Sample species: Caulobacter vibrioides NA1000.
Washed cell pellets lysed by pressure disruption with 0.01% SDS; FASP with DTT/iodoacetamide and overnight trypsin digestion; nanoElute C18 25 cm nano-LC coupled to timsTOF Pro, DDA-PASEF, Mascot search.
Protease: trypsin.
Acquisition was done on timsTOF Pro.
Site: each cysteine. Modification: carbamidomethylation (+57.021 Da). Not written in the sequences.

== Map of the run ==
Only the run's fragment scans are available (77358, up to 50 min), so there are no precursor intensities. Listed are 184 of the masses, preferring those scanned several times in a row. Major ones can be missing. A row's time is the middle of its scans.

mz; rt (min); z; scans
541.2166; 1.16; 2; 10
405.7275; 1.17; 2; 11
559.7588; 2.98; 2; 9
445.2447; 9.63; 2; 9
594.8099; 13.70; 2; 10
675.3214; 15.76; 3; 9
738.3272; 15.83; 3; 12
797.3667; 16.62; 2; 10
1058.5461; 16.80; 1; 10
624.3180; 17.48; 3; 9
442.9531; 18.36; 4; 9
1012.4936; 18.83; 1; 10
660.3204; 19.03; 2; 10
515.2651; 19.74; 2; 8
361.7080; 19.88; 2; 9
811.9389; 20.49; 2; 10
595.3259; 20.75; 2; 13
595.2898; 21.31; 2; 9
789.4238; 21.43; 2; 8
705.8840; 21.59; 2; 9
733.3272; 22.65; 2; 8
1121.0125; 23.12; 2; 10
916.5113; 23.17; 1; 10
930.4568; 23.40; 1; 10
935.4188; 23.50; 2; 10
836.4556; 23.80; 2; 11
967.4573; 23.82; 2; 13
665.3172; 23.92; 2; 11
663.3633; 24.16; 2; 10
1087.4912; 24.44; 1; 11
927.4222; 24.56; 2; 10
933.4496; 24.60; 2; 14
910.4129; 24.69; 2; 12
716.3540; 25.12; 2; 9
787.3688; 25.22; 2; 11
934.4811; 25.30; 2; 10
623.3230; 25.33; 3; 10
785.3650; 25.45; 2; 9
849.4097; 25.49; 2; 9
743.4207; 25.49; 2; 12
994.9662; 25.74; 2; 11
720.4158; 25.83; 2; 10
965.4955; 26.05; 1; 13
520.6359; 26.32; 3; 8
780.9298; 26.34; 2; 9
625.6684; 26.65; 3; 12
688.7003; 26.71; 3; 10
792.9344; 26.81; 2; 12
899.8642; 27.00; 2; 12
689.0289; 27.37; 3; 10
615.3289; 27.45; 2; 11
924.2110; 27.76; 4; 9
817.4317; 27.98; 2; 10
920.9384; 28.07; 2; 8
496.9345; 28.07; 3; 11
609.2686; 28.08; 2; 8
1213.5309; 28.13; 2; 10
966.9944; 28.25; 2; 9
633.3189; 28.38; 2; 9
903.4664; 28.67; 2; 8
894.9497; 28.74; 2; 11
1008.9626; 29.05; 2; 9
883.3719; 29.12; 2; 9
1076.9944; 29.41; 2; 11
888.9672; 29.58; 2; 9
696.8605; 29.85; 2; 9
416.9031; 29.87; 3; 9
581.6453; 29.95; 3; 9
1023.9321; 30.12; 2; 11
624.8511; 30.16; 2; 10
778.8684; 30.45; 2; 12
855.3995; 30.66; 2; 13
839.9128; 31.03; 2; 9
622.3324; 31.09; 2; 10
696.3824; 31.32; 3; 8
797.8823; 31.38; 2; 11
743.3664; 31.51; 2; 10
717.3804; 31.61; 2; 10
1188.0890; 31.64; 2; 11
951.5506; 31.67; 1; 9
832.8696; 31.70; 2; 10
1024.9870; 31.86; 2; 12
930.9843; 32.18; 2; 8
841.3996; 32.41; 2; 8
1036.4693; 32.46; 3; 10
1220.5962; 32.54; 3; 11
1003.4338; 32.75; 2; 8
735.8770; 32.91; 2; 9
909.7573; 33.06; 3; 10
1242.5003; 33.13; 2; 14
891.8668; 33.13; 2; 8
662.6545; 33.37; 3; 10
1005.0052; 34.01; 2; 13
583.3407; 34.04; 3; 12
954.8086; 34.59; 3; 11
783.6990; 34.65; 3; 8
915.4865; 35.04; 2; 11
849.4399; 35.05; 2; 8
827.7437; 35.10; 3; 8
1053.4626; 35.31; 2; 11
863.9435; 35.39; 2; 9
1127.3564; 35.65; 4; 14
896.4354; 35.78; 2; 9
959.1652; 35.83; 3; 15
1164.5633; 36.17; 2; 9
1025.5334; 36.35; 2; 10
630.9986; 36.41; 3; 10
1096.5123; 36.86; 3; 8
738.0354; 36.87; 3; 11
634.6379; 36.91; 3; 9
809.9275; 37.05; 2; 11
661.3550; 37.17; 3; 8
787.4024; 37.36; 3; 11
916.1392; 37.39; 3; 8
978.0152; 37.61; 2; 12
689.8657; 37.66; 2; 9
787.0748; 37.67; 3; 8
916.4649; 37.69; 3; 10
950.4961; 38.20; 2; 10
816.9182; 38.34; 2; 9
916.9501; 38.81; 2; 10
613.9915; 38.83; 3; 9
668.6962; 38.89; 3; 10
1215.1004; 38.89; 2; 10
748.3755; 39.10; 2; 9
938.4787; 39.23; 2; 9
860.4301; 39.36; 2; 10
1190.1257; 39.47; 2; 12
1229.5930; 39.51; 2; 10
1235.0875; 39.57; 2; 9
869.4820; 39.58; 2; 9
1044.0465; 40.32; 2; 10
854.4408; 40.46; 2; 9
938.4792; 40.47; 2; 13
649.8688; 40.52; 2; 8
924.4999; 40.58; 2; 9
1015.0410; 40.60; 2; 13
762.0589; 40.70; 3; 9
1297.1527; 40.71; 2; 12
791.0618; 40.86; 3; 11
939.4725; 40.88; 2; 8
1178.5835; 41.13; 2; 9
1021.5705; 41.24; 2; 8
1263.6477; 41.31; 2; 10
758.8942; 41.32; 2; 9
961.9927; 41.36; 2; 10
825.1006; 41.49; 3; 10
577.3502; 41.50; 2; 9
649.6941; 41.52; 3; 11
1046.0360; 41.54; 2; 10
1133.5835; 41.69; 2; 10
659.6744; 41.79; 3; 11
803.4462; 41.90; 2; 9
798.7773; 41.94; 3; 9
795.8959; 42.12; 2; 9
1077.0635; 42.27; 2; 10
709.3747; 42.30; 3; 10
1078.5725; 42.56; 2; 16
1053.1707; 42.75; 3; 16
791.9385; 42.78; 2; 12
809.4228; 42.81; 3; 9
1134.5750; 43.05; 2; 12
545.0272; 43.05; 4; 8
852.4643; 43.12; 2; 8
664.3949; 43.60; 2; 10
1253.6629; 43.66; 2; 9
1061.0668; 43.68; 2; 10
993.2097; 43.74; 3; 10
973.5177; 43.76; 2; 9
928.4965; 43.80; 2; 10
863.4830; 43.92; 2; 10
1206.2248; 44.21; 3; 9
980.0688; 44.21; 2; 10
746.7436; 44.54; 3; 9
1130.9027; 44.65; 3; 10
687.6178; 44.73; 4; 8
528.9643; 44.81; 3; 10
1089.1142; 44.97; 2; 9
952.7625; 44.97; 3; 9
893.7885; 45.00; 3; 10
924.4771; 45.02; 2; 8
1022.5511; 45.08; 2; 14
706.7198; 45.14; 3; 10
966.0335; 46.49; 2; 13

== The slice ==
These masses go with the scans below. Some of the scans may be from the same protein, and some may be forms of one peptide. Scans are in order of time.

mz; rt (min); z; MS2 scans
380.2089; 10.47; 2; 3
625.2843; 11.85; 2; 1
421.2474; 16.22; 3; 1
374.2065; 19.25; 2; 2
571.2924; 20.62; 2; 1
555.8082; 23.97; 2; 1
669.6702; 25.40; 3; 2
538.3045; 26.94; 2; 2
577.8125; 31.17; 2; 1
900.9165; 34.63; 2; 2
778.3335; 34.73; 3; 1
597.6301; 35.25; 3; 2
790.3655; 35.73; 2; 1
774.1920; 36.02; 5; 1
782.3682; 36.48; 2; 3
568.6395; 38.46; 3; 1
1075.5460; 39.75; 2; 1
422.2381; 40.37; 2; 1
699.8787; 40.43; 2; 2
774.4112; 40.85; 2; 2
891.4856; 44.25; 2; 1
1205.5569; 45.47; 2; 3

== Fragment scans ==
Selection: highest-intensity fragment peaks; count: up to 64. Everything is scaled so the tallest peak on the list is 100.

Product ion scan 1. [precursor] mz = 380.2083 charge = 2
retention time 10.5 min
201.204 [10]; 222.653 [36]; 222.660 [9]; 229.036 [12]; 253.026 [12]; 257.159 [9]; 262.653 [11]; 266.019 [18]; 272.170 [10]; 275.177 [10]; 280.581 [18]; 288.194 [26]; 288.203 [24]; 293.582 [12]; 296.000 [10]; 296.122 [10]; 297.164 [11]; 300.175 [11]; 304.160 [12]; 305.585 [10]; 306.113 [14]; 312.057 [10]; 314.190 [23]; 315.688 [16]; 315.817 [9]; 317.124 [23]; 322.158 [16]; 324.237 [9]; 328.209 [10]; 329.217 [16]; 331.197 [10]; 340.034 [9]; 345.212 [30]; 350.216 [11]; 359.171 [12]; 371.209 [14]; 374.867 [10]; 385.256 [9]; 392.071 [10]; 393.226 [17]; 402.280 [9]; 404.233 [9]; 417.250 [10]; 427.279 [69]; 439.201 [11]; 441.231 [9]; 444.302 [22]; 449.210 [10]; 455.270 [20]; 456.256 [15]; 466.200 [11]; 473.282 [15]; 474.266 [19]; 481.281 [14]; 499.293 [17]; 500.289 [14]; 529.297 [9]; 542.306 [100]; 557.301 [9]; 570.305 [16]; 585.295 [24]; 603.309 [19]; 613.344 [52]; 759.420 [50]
Sequence: no reliable match

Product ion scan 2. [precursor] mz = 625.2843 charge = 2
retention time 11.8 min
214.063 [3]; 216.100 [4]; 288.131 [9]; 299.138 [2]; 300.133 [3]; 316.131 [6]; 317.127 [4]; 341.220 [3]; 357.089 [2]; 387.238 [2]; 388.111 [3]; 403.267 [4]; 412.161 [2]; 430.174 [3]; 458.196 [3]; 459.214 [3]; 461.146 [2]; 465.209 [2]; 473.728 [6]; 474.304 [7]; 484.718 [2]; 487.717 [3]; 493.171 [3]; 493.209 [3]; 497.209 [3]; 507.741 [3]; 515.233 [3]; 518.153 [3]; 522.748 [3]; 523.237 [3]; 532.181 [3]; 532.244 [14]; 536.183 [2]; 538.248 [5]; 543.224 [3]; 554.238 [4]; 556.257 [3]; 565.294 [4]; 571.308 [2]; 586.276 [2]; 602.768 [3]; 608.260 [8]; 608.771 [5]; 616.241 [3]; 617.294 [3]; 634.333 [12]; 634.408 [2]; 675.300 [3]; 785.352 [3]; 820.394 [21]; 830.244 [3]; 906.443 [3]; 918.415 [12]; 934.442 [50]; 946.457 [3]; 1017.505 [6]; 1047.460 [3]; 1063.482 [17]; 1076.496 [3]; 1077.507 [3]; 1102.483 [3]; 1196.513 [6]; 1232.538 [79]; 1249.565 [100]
Sequence: WENGECAQKK
Probability: 0.99
Peaks accounted for: 403.267 [y3], 474.304 [y4], 634.333 [y5], 820.394 [y7], 934.442 [y8], 1063.482 [y9], 532.244 [y9++], 316.131 [b2], 430.174 [b3], 616.241 [b5], 459.214 [y8-NH3++], 523.237 [y9-H2O++], 412.161 [b3-H2O], 543.224 [b9-H2O++], 288.131 [a2], 1249.565 [precursor], 461.146 [int(NGEC)]

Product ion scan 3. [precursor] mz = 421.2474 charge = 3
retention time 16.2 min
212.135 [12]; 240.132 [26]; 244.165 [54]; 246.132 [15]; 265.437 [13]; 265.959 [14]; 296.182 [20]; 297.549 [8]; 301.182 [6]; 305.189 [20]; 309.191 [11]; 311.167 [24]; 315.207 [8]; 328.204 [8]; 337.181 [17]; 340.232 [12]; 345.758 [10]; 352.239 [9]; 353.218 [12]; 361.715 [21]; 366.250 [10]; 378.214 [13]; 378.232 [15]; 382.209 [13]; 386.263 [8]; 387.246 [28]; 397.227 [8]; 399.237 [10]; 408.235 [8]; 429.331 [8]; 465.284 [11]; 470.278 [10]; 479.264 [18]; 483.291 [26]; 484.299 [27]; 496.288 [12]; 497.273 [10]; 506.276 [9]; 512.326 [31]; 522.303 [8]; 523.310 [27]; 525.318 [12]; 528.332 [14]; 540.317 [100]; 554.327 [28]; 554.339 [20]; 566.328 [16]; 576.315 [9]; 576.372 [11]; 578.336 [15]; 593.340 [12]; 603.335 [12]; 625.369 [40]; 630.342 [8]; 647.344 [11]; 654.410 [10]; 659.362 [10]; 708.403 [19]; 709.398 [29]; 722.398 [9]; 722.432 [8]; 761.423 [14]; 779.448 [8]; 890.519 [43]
Sequence: AATKPAPAAPAAPK
Probability: 0.99
Peaks accounted for: 244.165 [y2], 315.207 [y3], 483.291 [y5], 554.327 [y6], 625.369 [y7], 722.432 [y8], 361.715 [y8++], 397.227 [y9++], 890.519 [y10], 540.317 [b6], 708.403 [b8], 779.448 [b9], 522.303 [b6-H2O], 761.423 [b9-H2O], 479.264 [int(PAAPAA)]

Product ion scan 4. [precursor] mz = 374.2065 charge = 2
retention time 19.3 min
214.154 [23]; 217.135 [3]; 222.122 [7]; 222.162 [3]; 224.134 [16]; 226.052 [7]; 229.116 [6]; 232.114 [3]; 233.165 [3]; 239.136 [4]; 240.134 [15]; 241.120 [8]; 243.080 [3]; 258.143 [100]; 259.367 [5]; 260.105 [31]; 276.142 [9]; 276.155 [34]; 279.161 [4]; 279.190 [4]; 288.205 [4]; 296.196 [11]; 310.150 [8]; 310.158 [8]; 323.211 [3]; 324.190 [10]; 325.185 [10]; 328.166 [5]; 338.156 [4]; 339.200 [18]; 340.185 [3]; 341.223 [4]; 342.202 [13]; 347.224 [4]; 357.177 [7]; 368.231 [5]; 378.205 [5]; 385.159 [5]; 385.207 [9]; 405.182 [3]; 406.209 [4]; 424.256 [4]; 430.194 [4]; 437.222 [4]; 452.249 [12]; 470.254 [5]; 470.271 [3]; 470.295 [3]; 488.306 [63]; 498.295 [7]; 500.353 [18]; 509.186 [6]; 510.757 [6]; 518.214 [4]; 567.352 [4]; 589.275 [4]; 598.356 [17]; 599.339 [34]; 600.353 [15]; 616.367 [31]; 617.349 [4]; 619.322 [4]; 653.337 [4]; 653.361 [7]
Sequence: unidentified

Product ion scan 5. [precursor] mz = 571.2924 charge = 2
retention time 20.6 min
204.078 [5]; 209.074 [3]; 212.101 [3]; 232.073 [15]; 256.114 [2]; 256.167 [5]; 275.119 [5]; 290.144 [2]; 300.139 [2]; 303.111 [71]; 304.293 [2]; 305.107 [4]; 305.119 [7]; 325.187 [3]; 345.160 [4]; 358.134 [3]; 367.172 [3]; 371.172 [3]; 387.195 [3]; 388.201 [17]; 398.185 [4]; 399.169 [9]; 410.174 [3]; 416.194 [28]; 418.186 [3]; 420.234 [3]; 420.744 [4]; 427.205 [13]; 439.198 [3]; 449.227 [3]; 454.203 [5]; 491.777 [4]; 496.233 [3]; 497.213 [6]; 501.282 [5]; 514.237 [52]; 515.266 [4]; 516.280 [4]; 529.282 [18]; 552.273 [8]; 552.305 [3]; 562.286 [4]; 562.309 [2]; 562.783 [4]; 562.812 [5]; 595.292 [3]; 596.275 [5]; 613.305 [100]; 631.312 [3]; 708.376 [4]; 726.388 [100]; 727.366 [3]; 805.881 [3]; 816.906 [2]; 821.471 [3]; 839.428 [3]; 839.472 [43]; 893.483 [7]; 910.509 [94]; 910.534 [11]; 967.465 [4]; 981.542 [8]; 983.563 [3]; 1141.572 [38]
Sequence: CAALIVSHDR
Probability: 0.99
Peaks accounted for: 290.144 [y2], 427.205 [y3], 514.237 [y4], 613.305 [y5], 726.388 [y6], 839.472 [y7], 420.234 [y7++], 910.509 [y8], 981.542 [y9], 232.073 [b2], 303.111 [b3], 416.194 [b4], 529.282 [b5], 967.465 [b9], 410.174 [y3-NH3], 496.233 [y4-H2O], 497.213 [y4-NH3], 595.292 [y5-H2O], 596.275 [y5-NH3], 708.376 [y6-H2O], 821.471 [y7-H2O], 893.483 [y8-NH3], 398.185 [b4-H2O], 204.078 [a2], 275.119 [a3], 388.201 [a4], 501.282 [a5], 562.286 [precursor-H2O++], 562.783 [precursor-NH3++], 1141.572 [precursor], 256.167 [int(AAL)]

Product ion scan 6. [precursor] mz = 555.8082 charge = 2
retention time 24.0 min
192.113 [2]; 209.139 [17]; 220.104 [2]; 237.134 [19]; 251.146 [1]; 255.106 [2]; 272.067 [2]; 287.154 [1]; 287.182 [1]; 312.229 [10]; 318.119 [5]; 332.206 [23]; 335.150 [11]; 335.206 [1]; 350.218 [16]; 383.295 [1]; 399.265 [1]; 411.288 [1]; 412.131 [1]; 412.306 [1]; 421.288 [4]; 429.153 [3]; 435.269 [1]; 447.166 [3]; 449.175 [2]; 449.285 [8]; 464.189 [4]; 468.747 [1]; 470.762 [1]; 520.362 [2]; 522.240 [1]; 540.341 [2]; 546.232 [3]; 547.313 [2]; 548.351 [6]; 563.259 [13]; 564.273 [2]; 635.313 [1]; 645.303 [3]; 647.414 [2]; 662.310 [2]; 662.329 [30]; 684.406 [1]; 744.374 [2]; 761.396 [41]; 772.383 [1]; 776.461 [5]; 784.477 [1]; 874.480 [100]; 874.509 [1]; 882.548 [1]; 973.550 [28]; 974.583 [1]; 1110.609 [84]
Sequence: HVIVVVECR
Probability: 0.99
Peaks accounted for: 335.150 [y2], 464.189 [y3], 563.259 [y4], 662.329 [y5], 761.396 [y6], 874.480 [y7], 973.550 [y8], 237.134 [b2], 350.218 [b3], 449.285 [b4], 548.351 [b5], 647.414 [b6], 776.461 [b7], 468.747 [b8++], 318.119 [y2-NH3], 447.166 [y3-NH3], 546.232 [y4-NH3], 645.303 [y5-NH3], 744.374 [y6-NH3], 332.206 [b3-H2O], 209.139 [a2], 520.362 [a5], 1110.609 [precursor], 312.229 [int(VIV)]

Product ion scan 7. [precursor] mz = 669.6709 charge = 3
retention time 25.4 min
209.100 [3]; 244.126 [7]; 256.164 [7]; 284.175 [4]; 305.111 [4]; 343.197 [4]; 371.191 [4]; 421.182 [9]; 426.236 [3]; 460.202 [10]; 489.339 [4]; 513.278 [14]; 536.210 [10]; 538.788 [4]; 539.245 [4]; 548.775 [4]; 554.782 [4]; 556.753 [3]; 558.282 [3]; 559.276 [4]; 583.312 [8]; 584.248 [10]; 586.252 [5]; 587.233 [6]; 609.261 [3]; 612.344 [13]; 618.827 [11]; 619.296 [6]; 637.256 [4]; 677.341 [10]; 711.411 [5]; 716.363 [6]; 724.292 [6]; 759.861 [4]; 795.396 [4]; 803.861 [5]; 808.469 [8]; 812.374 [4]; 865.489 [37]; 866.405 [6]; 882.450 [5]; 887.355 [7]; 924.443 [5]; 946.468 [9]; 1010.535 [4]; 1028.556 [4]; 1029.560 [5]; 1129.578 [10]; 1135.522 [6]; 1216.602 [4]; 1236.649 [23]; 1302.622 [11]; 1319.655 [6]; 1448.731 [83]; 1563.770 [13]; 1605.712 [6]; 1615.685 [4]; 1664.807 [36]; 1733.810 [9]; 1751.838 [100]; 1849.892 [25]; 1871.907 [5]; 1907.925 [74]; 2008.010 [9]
Sequence: VGVSTDPDAHYGPVVSAAHK
Probability: 0.99
Peaks accounted for: 284.175 [y2], 513.278 [y5], 612.344 [y6], 711.411 [y7], 808.469 [y8], 865.489 [y9], 1028.556 [y10], 583.312 [y11++], 1236.649 [y12], 618.827 [y12++], 1448.731 [y14], 1563.770 [y15], 1664.807 [y16], 1751.838 [y17], 1907.925 [y19], 256.164 [b3], 343.197 [b4], 559.276 [b6], 1010.535 [y10-H2O], 716.363 [y14-NH3++], 1733.810 [y17-H2O], 426.236 [b5-H2O], 421.182 [int(PDAH)], 584.248 [int(PDAHY)]

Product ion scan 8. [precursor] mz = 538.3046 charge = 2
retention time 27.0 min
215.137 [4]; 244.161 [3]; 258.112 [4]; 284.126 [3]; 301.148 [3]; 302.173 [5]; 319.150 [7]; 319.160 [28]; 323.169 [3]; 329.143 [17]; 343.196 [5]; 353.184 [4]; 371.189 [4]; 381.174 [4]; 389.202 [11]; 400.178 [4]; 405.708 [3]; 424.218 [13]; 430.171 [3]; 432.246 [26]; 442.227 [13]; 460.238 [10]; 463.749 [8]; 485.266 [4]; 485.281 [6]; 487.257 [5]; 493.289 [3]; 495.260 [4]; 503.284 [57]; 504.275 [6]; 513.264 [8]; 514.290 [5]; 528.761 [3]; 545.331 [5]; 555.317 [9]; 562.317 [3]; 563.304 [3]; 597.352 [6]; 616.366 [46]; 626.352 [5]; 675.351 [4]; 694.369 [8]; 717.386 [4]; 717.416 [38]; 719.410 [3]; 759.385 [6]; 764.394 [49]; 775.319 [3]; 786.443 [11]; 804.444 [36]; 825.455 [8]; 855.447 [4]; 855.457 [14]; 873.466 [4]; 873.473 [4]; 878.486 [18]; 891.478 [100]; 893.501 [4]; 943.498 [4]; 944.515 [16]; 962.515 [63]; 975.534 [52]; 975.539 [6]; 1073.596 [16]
Sequence: LASSTIALDGK
Probability: 0.99
Peaks accounted for: 319.160 [y3], 432.246 [y4], 503.284 [y5], 616.366 [y6], 717.416 [y7], 804.444 [y8], 891.478 [y9], 962.515 [y10], 460.238 [b5], 301.148 [y3-H2O], 485.266 [y5-H2O], 786.443 [y8-H2O], 873.466 [y9-H2O], 944.515 [y10-H2O], 442.227 [b5-H2O], 555.317 [b6-H2O], 626.352 [b7-H2O], 215.137 [int(TI)], 302.173 [int(STI)], 389.202 [int(SSTI)]

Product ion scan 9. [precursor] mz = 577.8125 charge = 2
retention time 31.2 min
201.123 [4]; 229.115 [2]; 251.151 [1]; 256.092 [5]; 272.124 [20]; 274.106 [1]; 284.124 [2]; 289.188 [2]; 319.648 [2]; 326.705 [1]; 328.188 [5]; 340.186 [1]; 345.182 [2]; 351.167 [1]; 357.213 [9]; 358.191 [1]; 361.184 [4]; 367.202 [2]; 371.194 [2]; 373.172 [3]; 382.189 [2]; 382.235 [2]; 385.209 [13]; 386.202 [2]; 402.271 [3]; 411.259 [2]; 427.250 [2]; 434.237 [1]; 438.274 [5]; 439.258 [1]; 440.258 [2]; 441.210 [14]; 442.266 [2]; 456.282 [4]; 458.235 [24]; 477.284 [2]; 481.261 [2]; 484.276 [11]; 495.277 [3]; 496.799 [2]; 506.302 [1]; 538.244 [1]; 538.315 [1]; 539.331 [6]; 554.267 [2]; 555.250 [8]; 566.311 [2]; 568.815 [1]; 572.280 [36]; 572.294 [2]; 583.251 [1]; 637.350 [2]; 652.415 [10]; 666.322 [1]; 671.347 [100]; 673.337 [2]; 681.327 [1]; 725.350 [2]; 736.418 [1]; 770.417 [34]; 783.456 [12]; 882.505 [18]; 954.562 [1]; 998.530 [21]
Sequence: GVDLVVNPGER
Probability: 0.99
Peaks accounted for: 361.184 [y3], 458.235 [y4], 572.280 [y5], 671.347 [y6], 770.417 [y7], 998.530 [y9], 272.124 [b3], 385.209 [b4], 484.276 [b5], 441.210 [y4-NH3], 554.267 [y5-H2O], 555.250 [y5-NH3], 367.202 [b4-H2O], 357.213 [a4], 456.282 [a5], 284.124 [int(PGE)], 328.188 [int(VDL)]
Probable co-eluting peptide: DSAVMLHLAAK, 2+, precursor 578.31. Ions: 274.106 [b3], 289.188 [y3], 373.172 [b4], 402.271 [y4], 539.331 [y5], 652.415 [y6], 783.456 [y7]

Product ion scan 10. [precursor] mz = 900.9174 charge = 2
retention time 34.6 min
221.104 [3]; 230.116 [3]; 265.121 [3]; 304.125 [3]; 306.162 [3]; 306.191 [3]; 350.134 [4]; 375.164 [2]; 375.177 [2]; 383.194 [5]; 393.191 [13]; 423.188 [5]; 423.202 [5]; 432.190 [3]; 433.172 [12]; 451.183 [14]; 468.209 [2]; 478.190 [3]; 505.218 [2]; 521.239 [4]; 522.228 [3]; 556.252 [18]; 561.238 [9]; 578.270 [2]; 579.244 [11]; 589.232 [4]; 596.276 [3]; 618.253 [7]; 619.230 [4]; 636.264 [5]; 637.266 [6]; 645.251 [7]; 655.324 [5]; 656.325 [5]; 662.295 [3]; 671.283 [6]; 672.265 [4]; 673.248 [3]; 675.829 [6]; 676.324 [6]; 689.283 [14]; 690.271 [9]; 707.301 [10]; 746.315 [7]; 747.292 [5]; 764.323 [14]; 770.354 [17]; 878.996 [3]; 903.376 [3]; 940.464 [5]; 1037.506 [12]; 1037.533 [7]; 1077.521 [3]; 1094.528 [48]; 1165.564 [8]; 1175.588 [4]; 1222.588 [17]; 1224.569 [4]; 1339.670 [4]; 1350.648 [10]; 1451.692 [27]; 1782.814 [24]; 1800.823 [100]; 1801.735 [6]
Sequence: GEYTQGAGPGIDVYSMR
Probability: 0.99
Peaks accounted for: 306.162 [y2], 393.191 [y3], 556.252 [y4], 655.324 [y5], 770.354 [y6], 940.464 [y8], 1037.506 [y9], 1094.528 [y10], 1165.564 [y11], 1222.588 [y12], 1350.648 [y13], 675.829 [y13++], 1451.692 [y14], 350.134 [b3], 451.183 [b4], 579.244 [b5], 636.264 [b6], 707.301 [b7], 764.323 [b8], 375.177 [y3-H2O], 1077.521 [y10-NH3], 433.172 [b4-H2O], 561.238 [b5-H2O], 618.253 [b6-H2O], 619.230 [b6-NH3], 689.283 [b7-H2O], 690.271 [b7-NH3], 746.315 [b8-H2O], 747.292 [b8-NH3], 423.188 [a4], 1800.823 [precursor], 230.116 [int(TQ)], 383.194 [int(PGID)]

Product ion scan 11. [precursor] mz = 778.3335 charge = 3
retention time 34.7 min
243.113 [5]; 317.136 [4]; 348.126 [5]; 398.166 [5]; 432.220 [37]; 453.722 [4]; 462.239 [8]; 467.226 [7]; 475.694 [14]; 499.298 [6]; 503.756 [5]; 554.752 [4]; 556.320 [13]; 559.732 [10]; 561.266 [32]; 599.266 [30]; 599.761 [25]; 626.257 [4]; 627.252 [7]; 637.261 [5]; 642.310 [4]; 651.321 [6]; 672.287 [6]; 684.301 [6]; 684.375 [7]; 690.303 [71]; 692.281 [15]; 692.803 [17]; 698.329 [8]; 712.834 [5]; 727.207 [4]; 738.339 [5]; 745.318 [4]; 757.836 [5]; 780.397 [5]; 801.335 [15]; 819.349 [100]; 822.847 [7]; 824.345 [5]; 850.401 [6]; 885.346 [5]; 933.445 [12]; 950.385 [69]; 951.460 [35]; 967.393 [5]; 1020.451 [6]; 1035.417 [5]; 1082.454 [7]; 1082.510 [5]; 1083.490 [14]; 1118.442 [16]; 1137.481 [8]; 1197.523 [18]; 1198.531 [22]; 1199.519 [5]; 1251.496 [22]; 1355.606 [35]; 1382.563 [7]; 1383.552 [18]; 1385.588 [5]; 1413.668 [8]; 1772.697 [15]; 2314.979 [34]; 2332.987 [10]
Sequence: IGEVHDGAATMDWMEQEQER picked at isotope +1
Probability: 0.90
Peaks accounted for: 432.220 [y3], 561.266 [y4], 967.393 [y16++], 651.321 [b6], 850.401 [b9], 951.460 [b10], 1082.510 [b11], 1197.523 [b12], 599.266 [b12++], 757.836 [b14++], 672.287 [y5-NH3], 801.335 [y6-NH3], 1118.442 [y8-NH3], 559.732 [y8-NH3++], 933.445 [b10-H2O], 467.226 [b10-H2O++], 348.126 [int(TMD)], 1198.531 [b12 isotope]

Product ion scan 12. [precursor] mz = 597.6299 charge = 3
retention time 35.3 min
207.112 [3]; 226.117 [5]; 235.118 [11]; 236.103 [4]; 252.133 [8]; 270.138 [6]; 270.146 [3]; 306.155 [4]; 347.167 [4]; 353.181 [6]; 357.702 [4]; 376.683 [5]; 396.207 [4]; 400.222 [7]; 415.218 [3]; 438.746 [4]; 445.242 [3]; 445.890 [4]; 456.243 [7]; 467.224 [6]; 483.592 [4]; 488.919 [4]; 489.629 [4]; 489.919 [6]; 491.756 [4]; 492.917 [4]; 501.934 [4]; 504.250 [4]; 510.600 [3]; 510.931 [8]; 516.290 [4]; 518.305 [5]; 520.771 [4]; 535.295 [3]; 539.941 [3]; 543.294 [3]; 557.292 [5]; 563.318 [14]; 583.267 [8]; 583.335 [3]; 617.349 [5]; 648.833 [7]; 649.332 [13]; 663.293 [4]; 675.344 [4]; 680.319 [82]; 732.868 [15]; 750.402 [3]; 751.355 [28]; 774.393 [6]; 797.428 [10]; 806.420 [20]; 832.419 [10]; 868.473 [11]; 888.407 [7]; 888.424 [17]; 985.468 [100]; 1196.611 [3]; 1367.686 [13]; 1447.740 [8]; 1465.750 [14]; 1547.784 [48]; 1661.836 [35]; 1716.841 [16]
Sequence: GWT[-18.0106]PATPIPHAPNYMR
Probability: 0.90
Peaks accounted for: 306.155 [y2], 235.118 [y3++], 583.267 [y4], 680.319 [y5], 751.355 [y6], 888.407 [y7], 985.468 [y8], 648.833 [y11++], 1367.686 [y12], 732.868 [y13++], 488.919 [y13+++], 1547.784 [y14], 774.393 [y14++], 806.420 [b8], 520.771 [b10++], 663.293 [y5-NH3], 675.344 [y12-H2O++], 1447.740 [y13-NH3], 1716.841 [y15-NH3], 252.133 [int(T[-18.0106]PA)], 270.146 [int(PAT)], 353.181 [int(T[-18.0106]PAT)], 516.290 [int(PIPHA)]

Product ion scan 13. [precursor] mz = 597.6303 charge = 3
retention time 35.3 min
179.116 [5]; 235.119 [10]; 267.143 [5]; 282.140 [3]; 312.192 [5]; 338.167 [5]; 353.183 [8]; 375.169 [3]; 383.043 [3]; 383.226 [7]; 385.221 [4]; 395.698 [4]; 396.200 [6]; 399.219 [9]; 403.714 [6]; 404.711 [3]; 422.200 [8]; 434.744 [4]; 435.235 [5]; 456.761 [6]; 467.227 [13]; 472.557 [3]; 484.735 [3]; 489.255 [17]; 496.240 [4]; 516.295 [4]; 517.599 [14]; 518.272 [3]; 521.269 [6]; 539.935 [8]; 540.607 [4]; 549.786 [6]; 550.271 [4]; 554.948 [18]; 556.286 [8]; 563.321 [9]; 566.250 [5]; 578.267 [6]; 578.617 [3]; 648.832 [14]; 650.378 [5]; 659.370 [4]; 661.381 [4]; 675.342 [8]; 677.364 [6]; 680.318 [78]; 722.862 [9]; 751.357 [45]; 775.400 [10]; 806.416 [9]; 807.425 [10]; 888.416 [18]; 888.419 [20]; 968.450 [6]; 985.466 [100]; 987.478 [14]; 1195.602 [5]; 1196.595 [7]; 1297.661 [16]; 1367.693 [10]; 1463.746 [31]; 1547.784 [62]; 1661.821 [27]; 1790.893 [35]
The same precursor as scan 12 and at about the same time. The peaks in common include scan 12's y3++, y5, y6, y7, y8, y11++, y12 and y14.
Sequence: GWT[-18.0106]PATPIPHAPNYMR
Probability: 0.80
Not ruled out: none of these, probability 0.20
Peaks accounted for: 235.119 [y3++], 680.318 [y5], 751.357 [y6], 888.416 [y7], 985.466 [y8], 549.786 [y9++], 1195.602 [y10], 648.832 [y11++], 1367.693 [y12], 1547.784 [y14], 806.416 [b8], 556.286 [b11++], 566.250 [y4-NH3], 968.450 [y8-NH3], 675.342 [y12-H2O++], 578.267 [b6-H2O], 1790.893 [precursor], 312.192 [int(TPI)], 353.183 [int(T[-18.0106]PAT)], 375.169 [int(PNY)], 516.295 [int(PIPHA)], 807.425 [b8 isotope]

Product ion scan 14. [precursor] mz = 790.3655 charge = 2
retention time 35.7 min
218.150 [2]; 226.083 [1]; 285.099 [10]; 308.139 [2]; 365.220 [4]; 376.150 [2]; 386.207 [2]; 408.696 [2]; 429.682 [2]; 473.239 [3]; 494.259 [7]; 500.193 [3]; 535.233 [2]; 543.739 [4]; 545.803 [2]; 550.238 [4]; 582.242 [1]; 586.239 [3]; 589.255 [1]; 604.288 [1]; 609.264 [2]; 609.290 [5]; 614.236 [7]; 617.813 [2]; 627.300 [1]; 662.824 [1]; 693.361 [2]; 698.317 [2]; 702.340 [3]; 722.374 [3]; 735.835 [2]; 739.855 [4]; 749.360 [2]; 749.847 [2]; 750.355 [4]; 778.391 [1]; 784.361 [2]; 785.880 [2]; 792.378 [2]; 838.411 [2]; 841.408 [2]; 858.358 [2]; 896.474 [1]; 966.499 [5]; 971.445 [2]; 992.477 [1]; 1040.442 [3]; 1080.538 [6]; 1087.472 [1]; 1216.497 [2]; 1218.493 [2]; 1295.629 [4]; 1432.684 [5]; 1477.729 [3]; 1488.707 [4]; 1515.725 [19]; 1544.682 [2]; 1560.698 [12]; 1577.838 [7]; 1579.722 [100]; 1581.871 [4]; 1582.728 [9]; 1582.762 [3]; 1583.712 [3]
Sequence: M[+15.9949]HSQNPFLDEFAK
Probability: 0.99
Peaks accounted for: 218.150 [y2], 365.220 [y3], 494.259 [y4], 609.290 [y5], 722.374 [y6], 966.499 [y8], 1080.538 [y9], 1295.629 [y11], 1432.684 [y12], 285.099 [b2], 500.193 [b4], 614.236 [b5], 858.358 [b7], 429.682 [b7++], 971.445 [b8], 543.739 [b9++], 308.139 [b3-CH4SO], 550.238 [b5-CH4SO], 586.239 [a5], 1579.722 [precursor], 473.239 [int(PFLD)]

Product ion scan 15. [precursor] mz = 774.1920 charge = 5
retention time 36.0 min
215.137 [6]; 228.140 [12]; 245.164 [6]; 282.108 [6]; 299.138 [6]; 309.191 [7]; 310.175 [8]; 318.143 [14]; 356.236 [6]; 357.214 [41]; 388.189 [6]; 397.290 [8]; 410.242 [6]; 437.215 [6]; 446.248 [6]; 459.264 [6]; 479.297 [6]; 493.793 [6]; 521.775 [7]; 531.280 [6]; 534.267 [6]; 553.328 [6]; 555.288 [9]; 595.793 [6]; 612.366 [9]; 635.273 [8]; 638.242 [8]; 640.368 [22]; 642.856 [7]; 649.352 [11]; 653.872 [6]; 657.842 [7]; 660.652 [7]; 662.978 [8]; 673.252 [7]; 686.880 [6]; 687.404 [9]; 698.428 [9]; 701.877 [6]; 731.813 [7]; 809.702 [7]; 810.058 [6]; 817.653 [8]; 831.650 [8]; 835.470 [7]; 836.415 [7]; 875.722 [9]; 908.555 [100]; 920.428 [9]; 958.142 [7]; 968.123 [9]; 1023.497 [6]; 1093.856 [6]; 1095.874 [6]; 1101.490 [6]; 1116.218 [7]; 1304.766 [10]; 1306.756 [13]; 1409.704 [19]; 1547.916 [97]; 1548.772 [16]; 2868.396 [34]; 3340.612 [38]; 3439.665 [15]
Sequence: NVTIVGSQTVLLTDTKPDHGEHDPHDEGPKPLEYK
Probability: 0.60
Not ruled out: none of these, probability 0.40
Peaks accounted for: 310.175 [y2], 649.352 [y5], 1409.704 [y12], 2868.396 [y25], 1023.497 [y27+++], 3340.612 [y30], 3439.665 [y31], 521.775 [y9-H2O++], 410.242 [b4-H2O]

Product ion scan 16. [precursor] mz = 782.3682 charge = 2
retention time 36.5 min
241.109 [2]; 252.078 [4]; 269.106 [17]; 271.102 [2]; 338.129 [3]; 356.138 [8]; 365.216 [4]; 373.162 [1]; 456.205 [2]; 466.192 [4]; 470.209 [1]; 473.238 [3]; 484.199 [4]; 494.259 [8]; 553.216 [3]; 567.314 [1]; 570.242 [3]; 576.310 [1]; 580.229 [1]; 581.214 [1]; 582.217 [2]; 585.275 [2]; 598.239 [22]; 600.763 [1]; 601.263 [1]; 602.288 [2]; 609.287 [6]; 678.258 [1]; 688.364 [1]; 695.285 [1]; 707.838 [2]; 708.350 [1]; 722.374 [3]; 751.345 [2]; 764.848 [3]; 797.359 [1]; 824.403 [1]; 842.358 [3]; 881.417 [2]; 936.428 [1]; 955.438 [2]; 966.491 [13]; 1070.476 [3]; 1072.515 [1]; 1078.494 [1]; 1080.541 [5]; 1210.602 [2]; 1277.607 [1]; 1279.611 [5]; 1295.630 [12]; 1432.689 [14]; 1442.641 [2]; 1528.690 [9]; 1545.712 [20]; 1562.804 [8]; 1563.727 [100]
Relative to scan 14, this peptide measures about 15.99 Da lighter. The peaks in common include that scan's y3, y4, y5, y6, y8, y9, y11 and y12. Moved by the same mass: scan 14's b2 to 269.106, b4 to 484.199, b5 to 598.239, b7 to 842.358, b8 to 955.438.
Sequence: MHSQNPFLDEFAK
Probability: 0.99
Peaks accounted for: 365.216 [y3], 494.259 [y4], 609.287 [y5], 722.374 [y6], 966.491 [y8], 1080.541 [y9], 1295.630 [y11], 1432.689 [y12], 269.106 [b2], 356.138 [b3], 484.199 [b4], 598.239 [b5], 695.285 [b6], 842.358 [b7], 955.438 [b8], 1070.476 [b9], 1277.607 [y11-H2O], 707.838 [y12-H2O++], 338.129 [b3-H2O], 466.192 [b4-H2O], 580.229 [b5-H2O], 581.214 [b5-NH3], 678.258 [b6-NH3], 241.109 [a2], 456.205 [a4], 570.242 [a5], 1563.727 [precursor], 473.238 [int(PFLD)]

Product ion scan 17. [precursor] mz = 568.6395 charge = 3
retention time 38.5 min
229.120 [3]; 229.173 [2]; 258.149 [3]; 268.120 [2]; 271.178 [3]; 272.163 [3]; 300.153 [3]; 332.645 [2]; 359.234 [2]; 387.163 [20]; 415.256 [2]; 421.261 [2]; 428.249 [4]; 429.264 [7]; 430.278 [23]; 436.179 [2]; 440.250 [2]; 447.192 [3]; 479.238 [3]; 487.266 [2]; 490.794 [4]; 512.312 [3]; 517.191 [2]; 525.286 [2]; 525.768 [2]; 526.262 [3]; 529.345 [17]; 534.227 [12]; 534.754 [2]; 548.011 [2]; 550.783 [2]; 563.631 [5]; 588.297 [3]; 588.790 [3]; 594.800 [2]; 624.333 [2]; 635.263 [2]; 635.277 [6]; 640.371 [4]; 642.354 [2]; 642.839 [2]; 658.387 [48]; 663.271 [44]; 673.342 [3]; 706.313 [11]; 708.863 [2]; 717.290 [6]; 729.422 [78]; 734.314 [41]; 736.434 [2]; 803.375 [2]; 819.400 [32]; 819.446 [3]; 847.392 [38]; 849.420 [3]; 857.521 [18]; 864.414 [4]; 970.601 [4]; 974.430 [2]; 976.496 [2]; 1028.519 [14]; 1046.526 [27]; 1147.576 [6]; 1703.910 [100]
Sequence: RDDFEALKAEVAALR
Probability: 0.99
Peaks accounted for: 359.234 [y3], 430.278 [y4], 529.345 [y5], 658.387 [y6], 729.422 [y7], 857.521 [y8], 429.264 [y8++], 970.601 [y9], 387.163 [b3], 534.227 [b4], 663.271 [b5], 734.314 [b6], 847.392 [b7], 1046.526 [b9], 588.297 [b10++], 673.342 [b12++], 708.863 [b13++], 271.178 [y2-NH3], 512.312 [y5-NH3], 640.371 [y6-H2O], 717.290 [b6-NH3], 479.238 [b8-H2O++], 1028.519 [b9-H2O], 635.277 [a5], 706.313 [a6], 819.400 [a7], 1703.910 [precursor], 229.120 [int(EV)], 300.153 [int(AEV)], 428.249 [int(KAEV)]

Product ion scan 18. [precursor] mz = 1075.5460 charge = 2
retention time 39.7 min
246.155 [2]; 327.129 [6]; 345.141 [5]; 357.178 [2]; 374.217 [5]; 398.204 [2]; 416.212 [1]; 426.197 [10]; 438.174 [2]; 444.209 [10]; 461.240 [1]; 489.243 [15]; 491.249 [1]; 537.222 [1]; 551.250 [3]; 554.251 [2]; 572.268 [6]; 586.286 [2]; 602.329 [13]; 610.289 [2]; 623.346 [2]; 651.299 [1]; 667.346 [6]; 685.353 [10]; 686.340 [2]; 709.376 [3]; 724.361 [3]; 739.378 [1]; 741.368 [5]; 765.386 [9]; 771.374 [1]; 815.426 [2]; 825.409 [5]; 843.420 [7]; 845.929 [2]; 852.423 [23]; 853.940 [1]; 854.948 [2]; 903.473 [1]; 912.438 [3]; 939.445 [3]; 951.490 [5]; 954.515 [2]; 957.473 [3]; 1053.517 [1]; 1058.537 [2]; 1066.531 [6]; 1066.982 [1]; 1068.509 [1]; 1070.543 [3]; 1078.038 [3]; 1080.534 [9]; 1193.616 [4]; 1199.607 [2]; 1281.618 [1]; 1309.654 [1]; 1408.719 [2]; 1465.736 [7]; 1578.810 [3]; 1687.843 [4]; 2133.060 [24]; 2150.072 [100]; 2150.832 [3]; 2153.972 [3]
Sequence: DAGTVQLGTNLEVSYIDQAR
Probability: 0.99
Peaks accounted for: 246.155 [y2], 374.217 [y3], 489.243 [y4], 602.329 [y5], 765.386 [y6], 852.423 [y7], 951.490 [y8], 1080.534 [y9], 1193.616 [y10], 1408.719 [y12], 1465.736 [y13], 1578.810 [y14], 853.940 [y15++], 903.473 [y16++], 345.141 [b4], 444.209 [b5], 572.268 [b6], 685.353 [b7], 843.420 [b9], 957.473 [b10], 1070.543 [b11], 327.129 [b4-H2O], 426.197 [b5-H2O], 554.251 [b6-H2O], 667.346 [b7-H2O], 724.361 [b8-H2O], 825.409 [b9-H2O], 939.445 [b10-H2O], 1053.517 [b11-NH3], 416.212 [a5], 815.426 [a9], 1066.531 [precursor-H2O++], 2150.072 [precursor], 357.178 [int(NLE)]

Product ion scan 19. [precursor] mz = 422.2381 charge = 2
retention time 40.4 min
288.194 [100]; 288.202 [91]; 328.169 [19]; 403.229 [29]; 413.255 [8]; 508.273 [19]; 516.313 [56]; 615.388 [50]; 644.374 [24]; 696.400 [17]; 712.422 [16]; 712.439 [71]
Sequence: MPVIDLR
Probability: 0.90
Peaks accounted for: 288.202 [y2], 403.229 [y3], 516.313 [y4], 615.388 [y5], 712.439 [y6], 328.169 [b3]

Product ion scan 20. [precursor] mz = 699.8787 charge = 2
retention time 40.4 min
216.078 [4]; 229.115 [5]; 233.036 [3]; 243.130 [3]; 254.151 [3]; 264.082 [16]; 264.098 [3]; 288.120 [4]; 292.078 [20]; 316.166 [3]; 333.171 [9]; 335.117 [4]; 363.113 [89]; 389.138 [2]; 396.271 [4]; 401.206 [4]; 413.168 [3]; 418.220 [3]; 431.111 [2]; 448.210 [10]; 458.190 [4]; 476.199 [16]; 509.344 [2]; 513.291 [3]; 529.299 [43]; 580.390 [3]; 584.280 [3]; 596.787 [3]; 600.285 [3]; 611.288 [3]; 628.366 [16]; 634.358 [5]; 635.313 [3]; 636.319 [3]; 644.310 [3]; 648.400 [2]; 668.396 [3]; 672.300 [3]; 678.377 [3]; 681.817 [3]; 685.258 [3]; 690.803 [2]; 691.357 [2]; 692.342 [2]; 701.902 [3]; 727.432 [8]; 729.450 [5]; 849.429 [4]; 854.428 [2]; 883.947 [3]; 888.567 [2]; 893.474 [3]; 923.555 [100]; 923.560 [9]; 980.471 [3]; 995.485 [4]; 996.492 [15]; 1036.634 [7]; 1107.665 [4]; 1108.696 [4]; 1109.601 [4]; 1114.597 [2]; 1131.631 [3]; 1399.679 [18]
Sequence: CMALPVVVPVGEK
Probability: 0.99
Peaks accounted for: 333.171 [y3], 529.299 [y5], 628.366 [y6], 727.432 [y7], 923.555 [y9], 1036.634 [y10], 1107.665 [y11], 292.078 [b2], 363.113 [b3], 476.199 [b4], 458.190 [b4-H2O], 264.082 [a2], 335.117 [a3], 691.357 [precursor-NH3++], 254.151 [int(PVG)], 316.166 [int(MAL)]

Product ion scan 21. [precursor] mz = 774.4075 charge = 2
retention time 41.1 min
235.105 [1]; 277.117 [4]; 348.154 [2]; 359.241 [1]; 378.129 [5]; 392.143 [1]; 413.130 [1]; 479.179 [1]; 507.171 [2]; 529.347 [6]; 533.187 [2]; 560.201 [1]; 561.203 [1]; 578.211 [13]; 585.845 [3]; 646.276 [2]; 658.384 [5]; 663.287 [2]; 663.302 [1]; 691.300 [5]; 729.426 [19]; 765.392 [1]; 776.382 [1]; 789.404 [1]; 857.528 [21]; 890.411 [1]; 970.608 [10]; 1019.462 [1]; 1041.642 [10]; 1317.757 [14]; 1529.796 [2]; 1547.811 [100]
Relative to scan 17, this peptide measures about 156.10 Da lighter. The peaks in common include scan 17's y3, y5, y6, y7, y8 and y9. Moved by the same mass: scan 17's b4 to 378.129 (b3 here), b5 to 507.171 (b4 here), b6 to 578.211 (b5 here), b7 to 691.300 (b6 here).
Sequence: DDFEALKAEVAALR
Probability: 0.99
Peaks accounted for: 359.241 [y3], 529.347 [y5], 658.384 [y6], 729.426 [y7], 857.528 [y8], 970.608 [y9], 1041.642 [y10], 585.845 [y11++], 1317.757 [y12], 378.129 [b3], 507.171 [b4], 578.211 [b5], 691.300 [b6], 1019.462 [b9], 560.201 [b5-H2O], 479.179 [a4], 663.302 [a6], 765.392 [precursor-H2O++], 1547.811 [precursor], 277.117 [int(FE)], 348.154 [int(FEA)], 392.143 [int(DFE)]

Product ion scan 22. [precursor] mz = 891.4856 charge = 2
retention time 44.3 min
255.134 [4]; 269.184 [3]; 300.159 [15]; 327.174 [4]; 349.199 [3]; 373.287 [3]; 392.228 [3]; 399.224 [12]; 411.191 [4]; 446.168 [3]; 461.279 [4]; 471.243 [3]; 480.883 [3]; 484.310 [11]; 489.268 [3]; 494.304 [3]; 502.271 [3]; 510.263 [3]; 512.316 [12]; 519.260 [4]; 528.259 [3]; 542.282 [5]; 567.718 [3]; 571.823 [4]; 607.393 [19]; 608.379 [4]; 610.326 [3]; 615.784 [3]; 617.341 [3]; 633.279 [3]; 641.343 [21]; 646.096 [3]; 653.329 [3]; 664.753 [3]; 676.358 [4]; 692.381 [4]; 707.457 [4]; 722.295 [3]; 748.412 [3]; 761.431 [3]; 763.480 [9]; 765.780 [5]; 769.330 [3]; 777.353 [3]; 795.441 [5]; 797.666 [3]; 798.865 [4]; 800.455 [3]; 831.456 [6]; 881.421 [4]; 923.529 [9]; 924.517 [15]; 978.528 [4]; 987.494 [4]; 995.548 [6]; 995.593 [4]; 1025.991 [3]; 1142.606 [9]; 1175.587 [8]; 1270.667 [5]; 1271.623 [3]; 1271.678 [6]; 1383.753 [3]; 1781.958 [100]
Sequence: GLEVIEFACGVPHLLK
Probability: 0.99
Peaks accounted for: 373.287 [y3], 607.393 [y5], 763.480 [y7], 923.529 [y8], 1270.667 [y11], 1383.753 [y12], 692.381 [y12++], 300.159 [b3], 399.224 [b4], 512.316 [b5], 641.343 [b6], 1175.587 [b11], 489.268 [y9-NH3++], 494.304 [b5-H2O], 1271.678 [y11 isotope]

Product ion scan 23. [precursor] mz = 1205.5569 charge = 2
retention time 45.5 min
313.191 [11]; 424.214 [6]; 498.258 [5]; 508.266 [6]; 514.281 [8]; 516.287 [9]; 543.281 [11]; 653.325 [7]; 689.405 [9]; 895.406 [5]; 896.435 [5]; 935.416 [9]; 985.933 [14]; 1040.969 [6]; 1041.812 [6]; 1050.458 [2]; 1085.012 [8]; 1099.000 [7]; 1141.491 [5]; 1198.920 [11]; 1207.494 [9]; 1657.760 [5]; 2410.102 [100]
Sequence: GGVVETPGGWTDLMDQNPDFFK
Probability: 0.60
Not ruled out: none of these, probability 0.40
Peaks accounted for: 653.325 [y5], 1141.491 [y9], 1099.000 [y19++], 313.191 [b4], 543.281 [b6], 1040.969 [y18-NH3++], 424.214 [b5-H2O], 2410.102 [precursor]

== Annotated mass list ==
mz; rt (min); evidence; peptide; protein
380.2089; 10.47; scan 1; unassigned; -
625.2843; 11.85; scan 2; WENGECAQKK; LGB of Bos taurus, a contaminant
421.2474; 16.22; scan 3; AATKPAPAAPAAPK; uup
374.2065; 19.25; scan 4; unassigned; -
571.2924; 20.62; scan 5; CAALIVSHDR; uup
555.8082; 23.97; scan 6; HVIVVVECR; Chemotaxis protein cheW (A0A0H3C4M8)
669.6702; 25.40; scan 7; VGVSTDPDAHYGPVVSAAHK; iolA
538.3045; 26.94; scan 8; LASSTIALDGK; uup
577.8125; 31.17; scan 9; GVDLVVNPGER; ABC transporter ATP-binding protein (A0A0H3CAF2)
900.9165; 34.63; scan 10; GEYTQGAGPGIDVYSMR; iolA
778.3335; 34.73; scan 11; IGEVHDGAATMDWMEQEQER picked at isotope +1; fusA
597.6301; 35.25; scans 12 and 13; GWT[-18.0106]PATPIPHAPNYMR; Chemotaxis protein cheW (A0A0H3C4M8)
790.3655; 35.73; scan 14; M[+15.9949]HSQNPFLDEFAK; BMFP membrane fusogenic protein (A0A0H3C618)
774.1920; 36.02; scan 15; NVTIVGSQTVLLTDTKPDHGEHDPHDEGPKPLEYK (uncertain); stpD, if the peptide is right
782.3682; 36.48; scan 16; MHSQNPFLDEFAK; BMFP membrane fusogenic protein (A0A0H3C618)
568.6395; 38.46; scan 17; RDDFEALKAEVAALR; BMFP membrane fusogenic protein (A0A0H3C618)
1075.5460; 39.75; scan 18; DAGTVQLGTNLEVSYIDQAR; uup
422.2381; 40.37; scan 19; MPVIDLR; Chemotaxis protein cheW (A0A0H3C4M8)
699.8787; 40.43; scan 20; CMALPVVVPVGEK; iolA
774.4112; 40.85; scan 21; DDFEALKAEVAALR; BMFP membrane fusogenic protein (A0A0H3C618)
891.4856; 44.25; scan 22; GLEVIEFACGVPHLLK; iolA
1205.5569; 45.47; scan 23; GGVVETPGGWTDLMDQNPDFFK (uncertain); uup, if the peptide is right

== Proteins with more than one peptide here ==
- Scans 3, 5, 8 and 18: 4 peptides of ATP-binding protein Uup (uup, Q45978). These scans cover residues 168-177, 337-356, 469-479 and 515-528 of its 608 residues. Scan 23 may belong here too.
- Scans 6, 12 and 19: 3 peptides of Chemotaxis protein cheW (CCNA_00803, A0A0H3C4M8). These scans cover residues 34-49, 59-65 and 79-87 of its 151 residues. Scan 13 may belong here too.
- Scans 7, 10, 20 and 22: 4 peptides of methylmalonate-semialdehyde dehydrogenase (CoA acylating) (iolA, A0A0H3C960). These scans cover residues 106-138, 282-294 and 312-331 of its 500 residues.
- Scans 14, 16, 17 and 21: 3 peptides of BMFP membrane fusogenic protein (CCNA_00526, A0A0H3C618). These scans cover residues 1-13 and 49-63 of its 85 residues.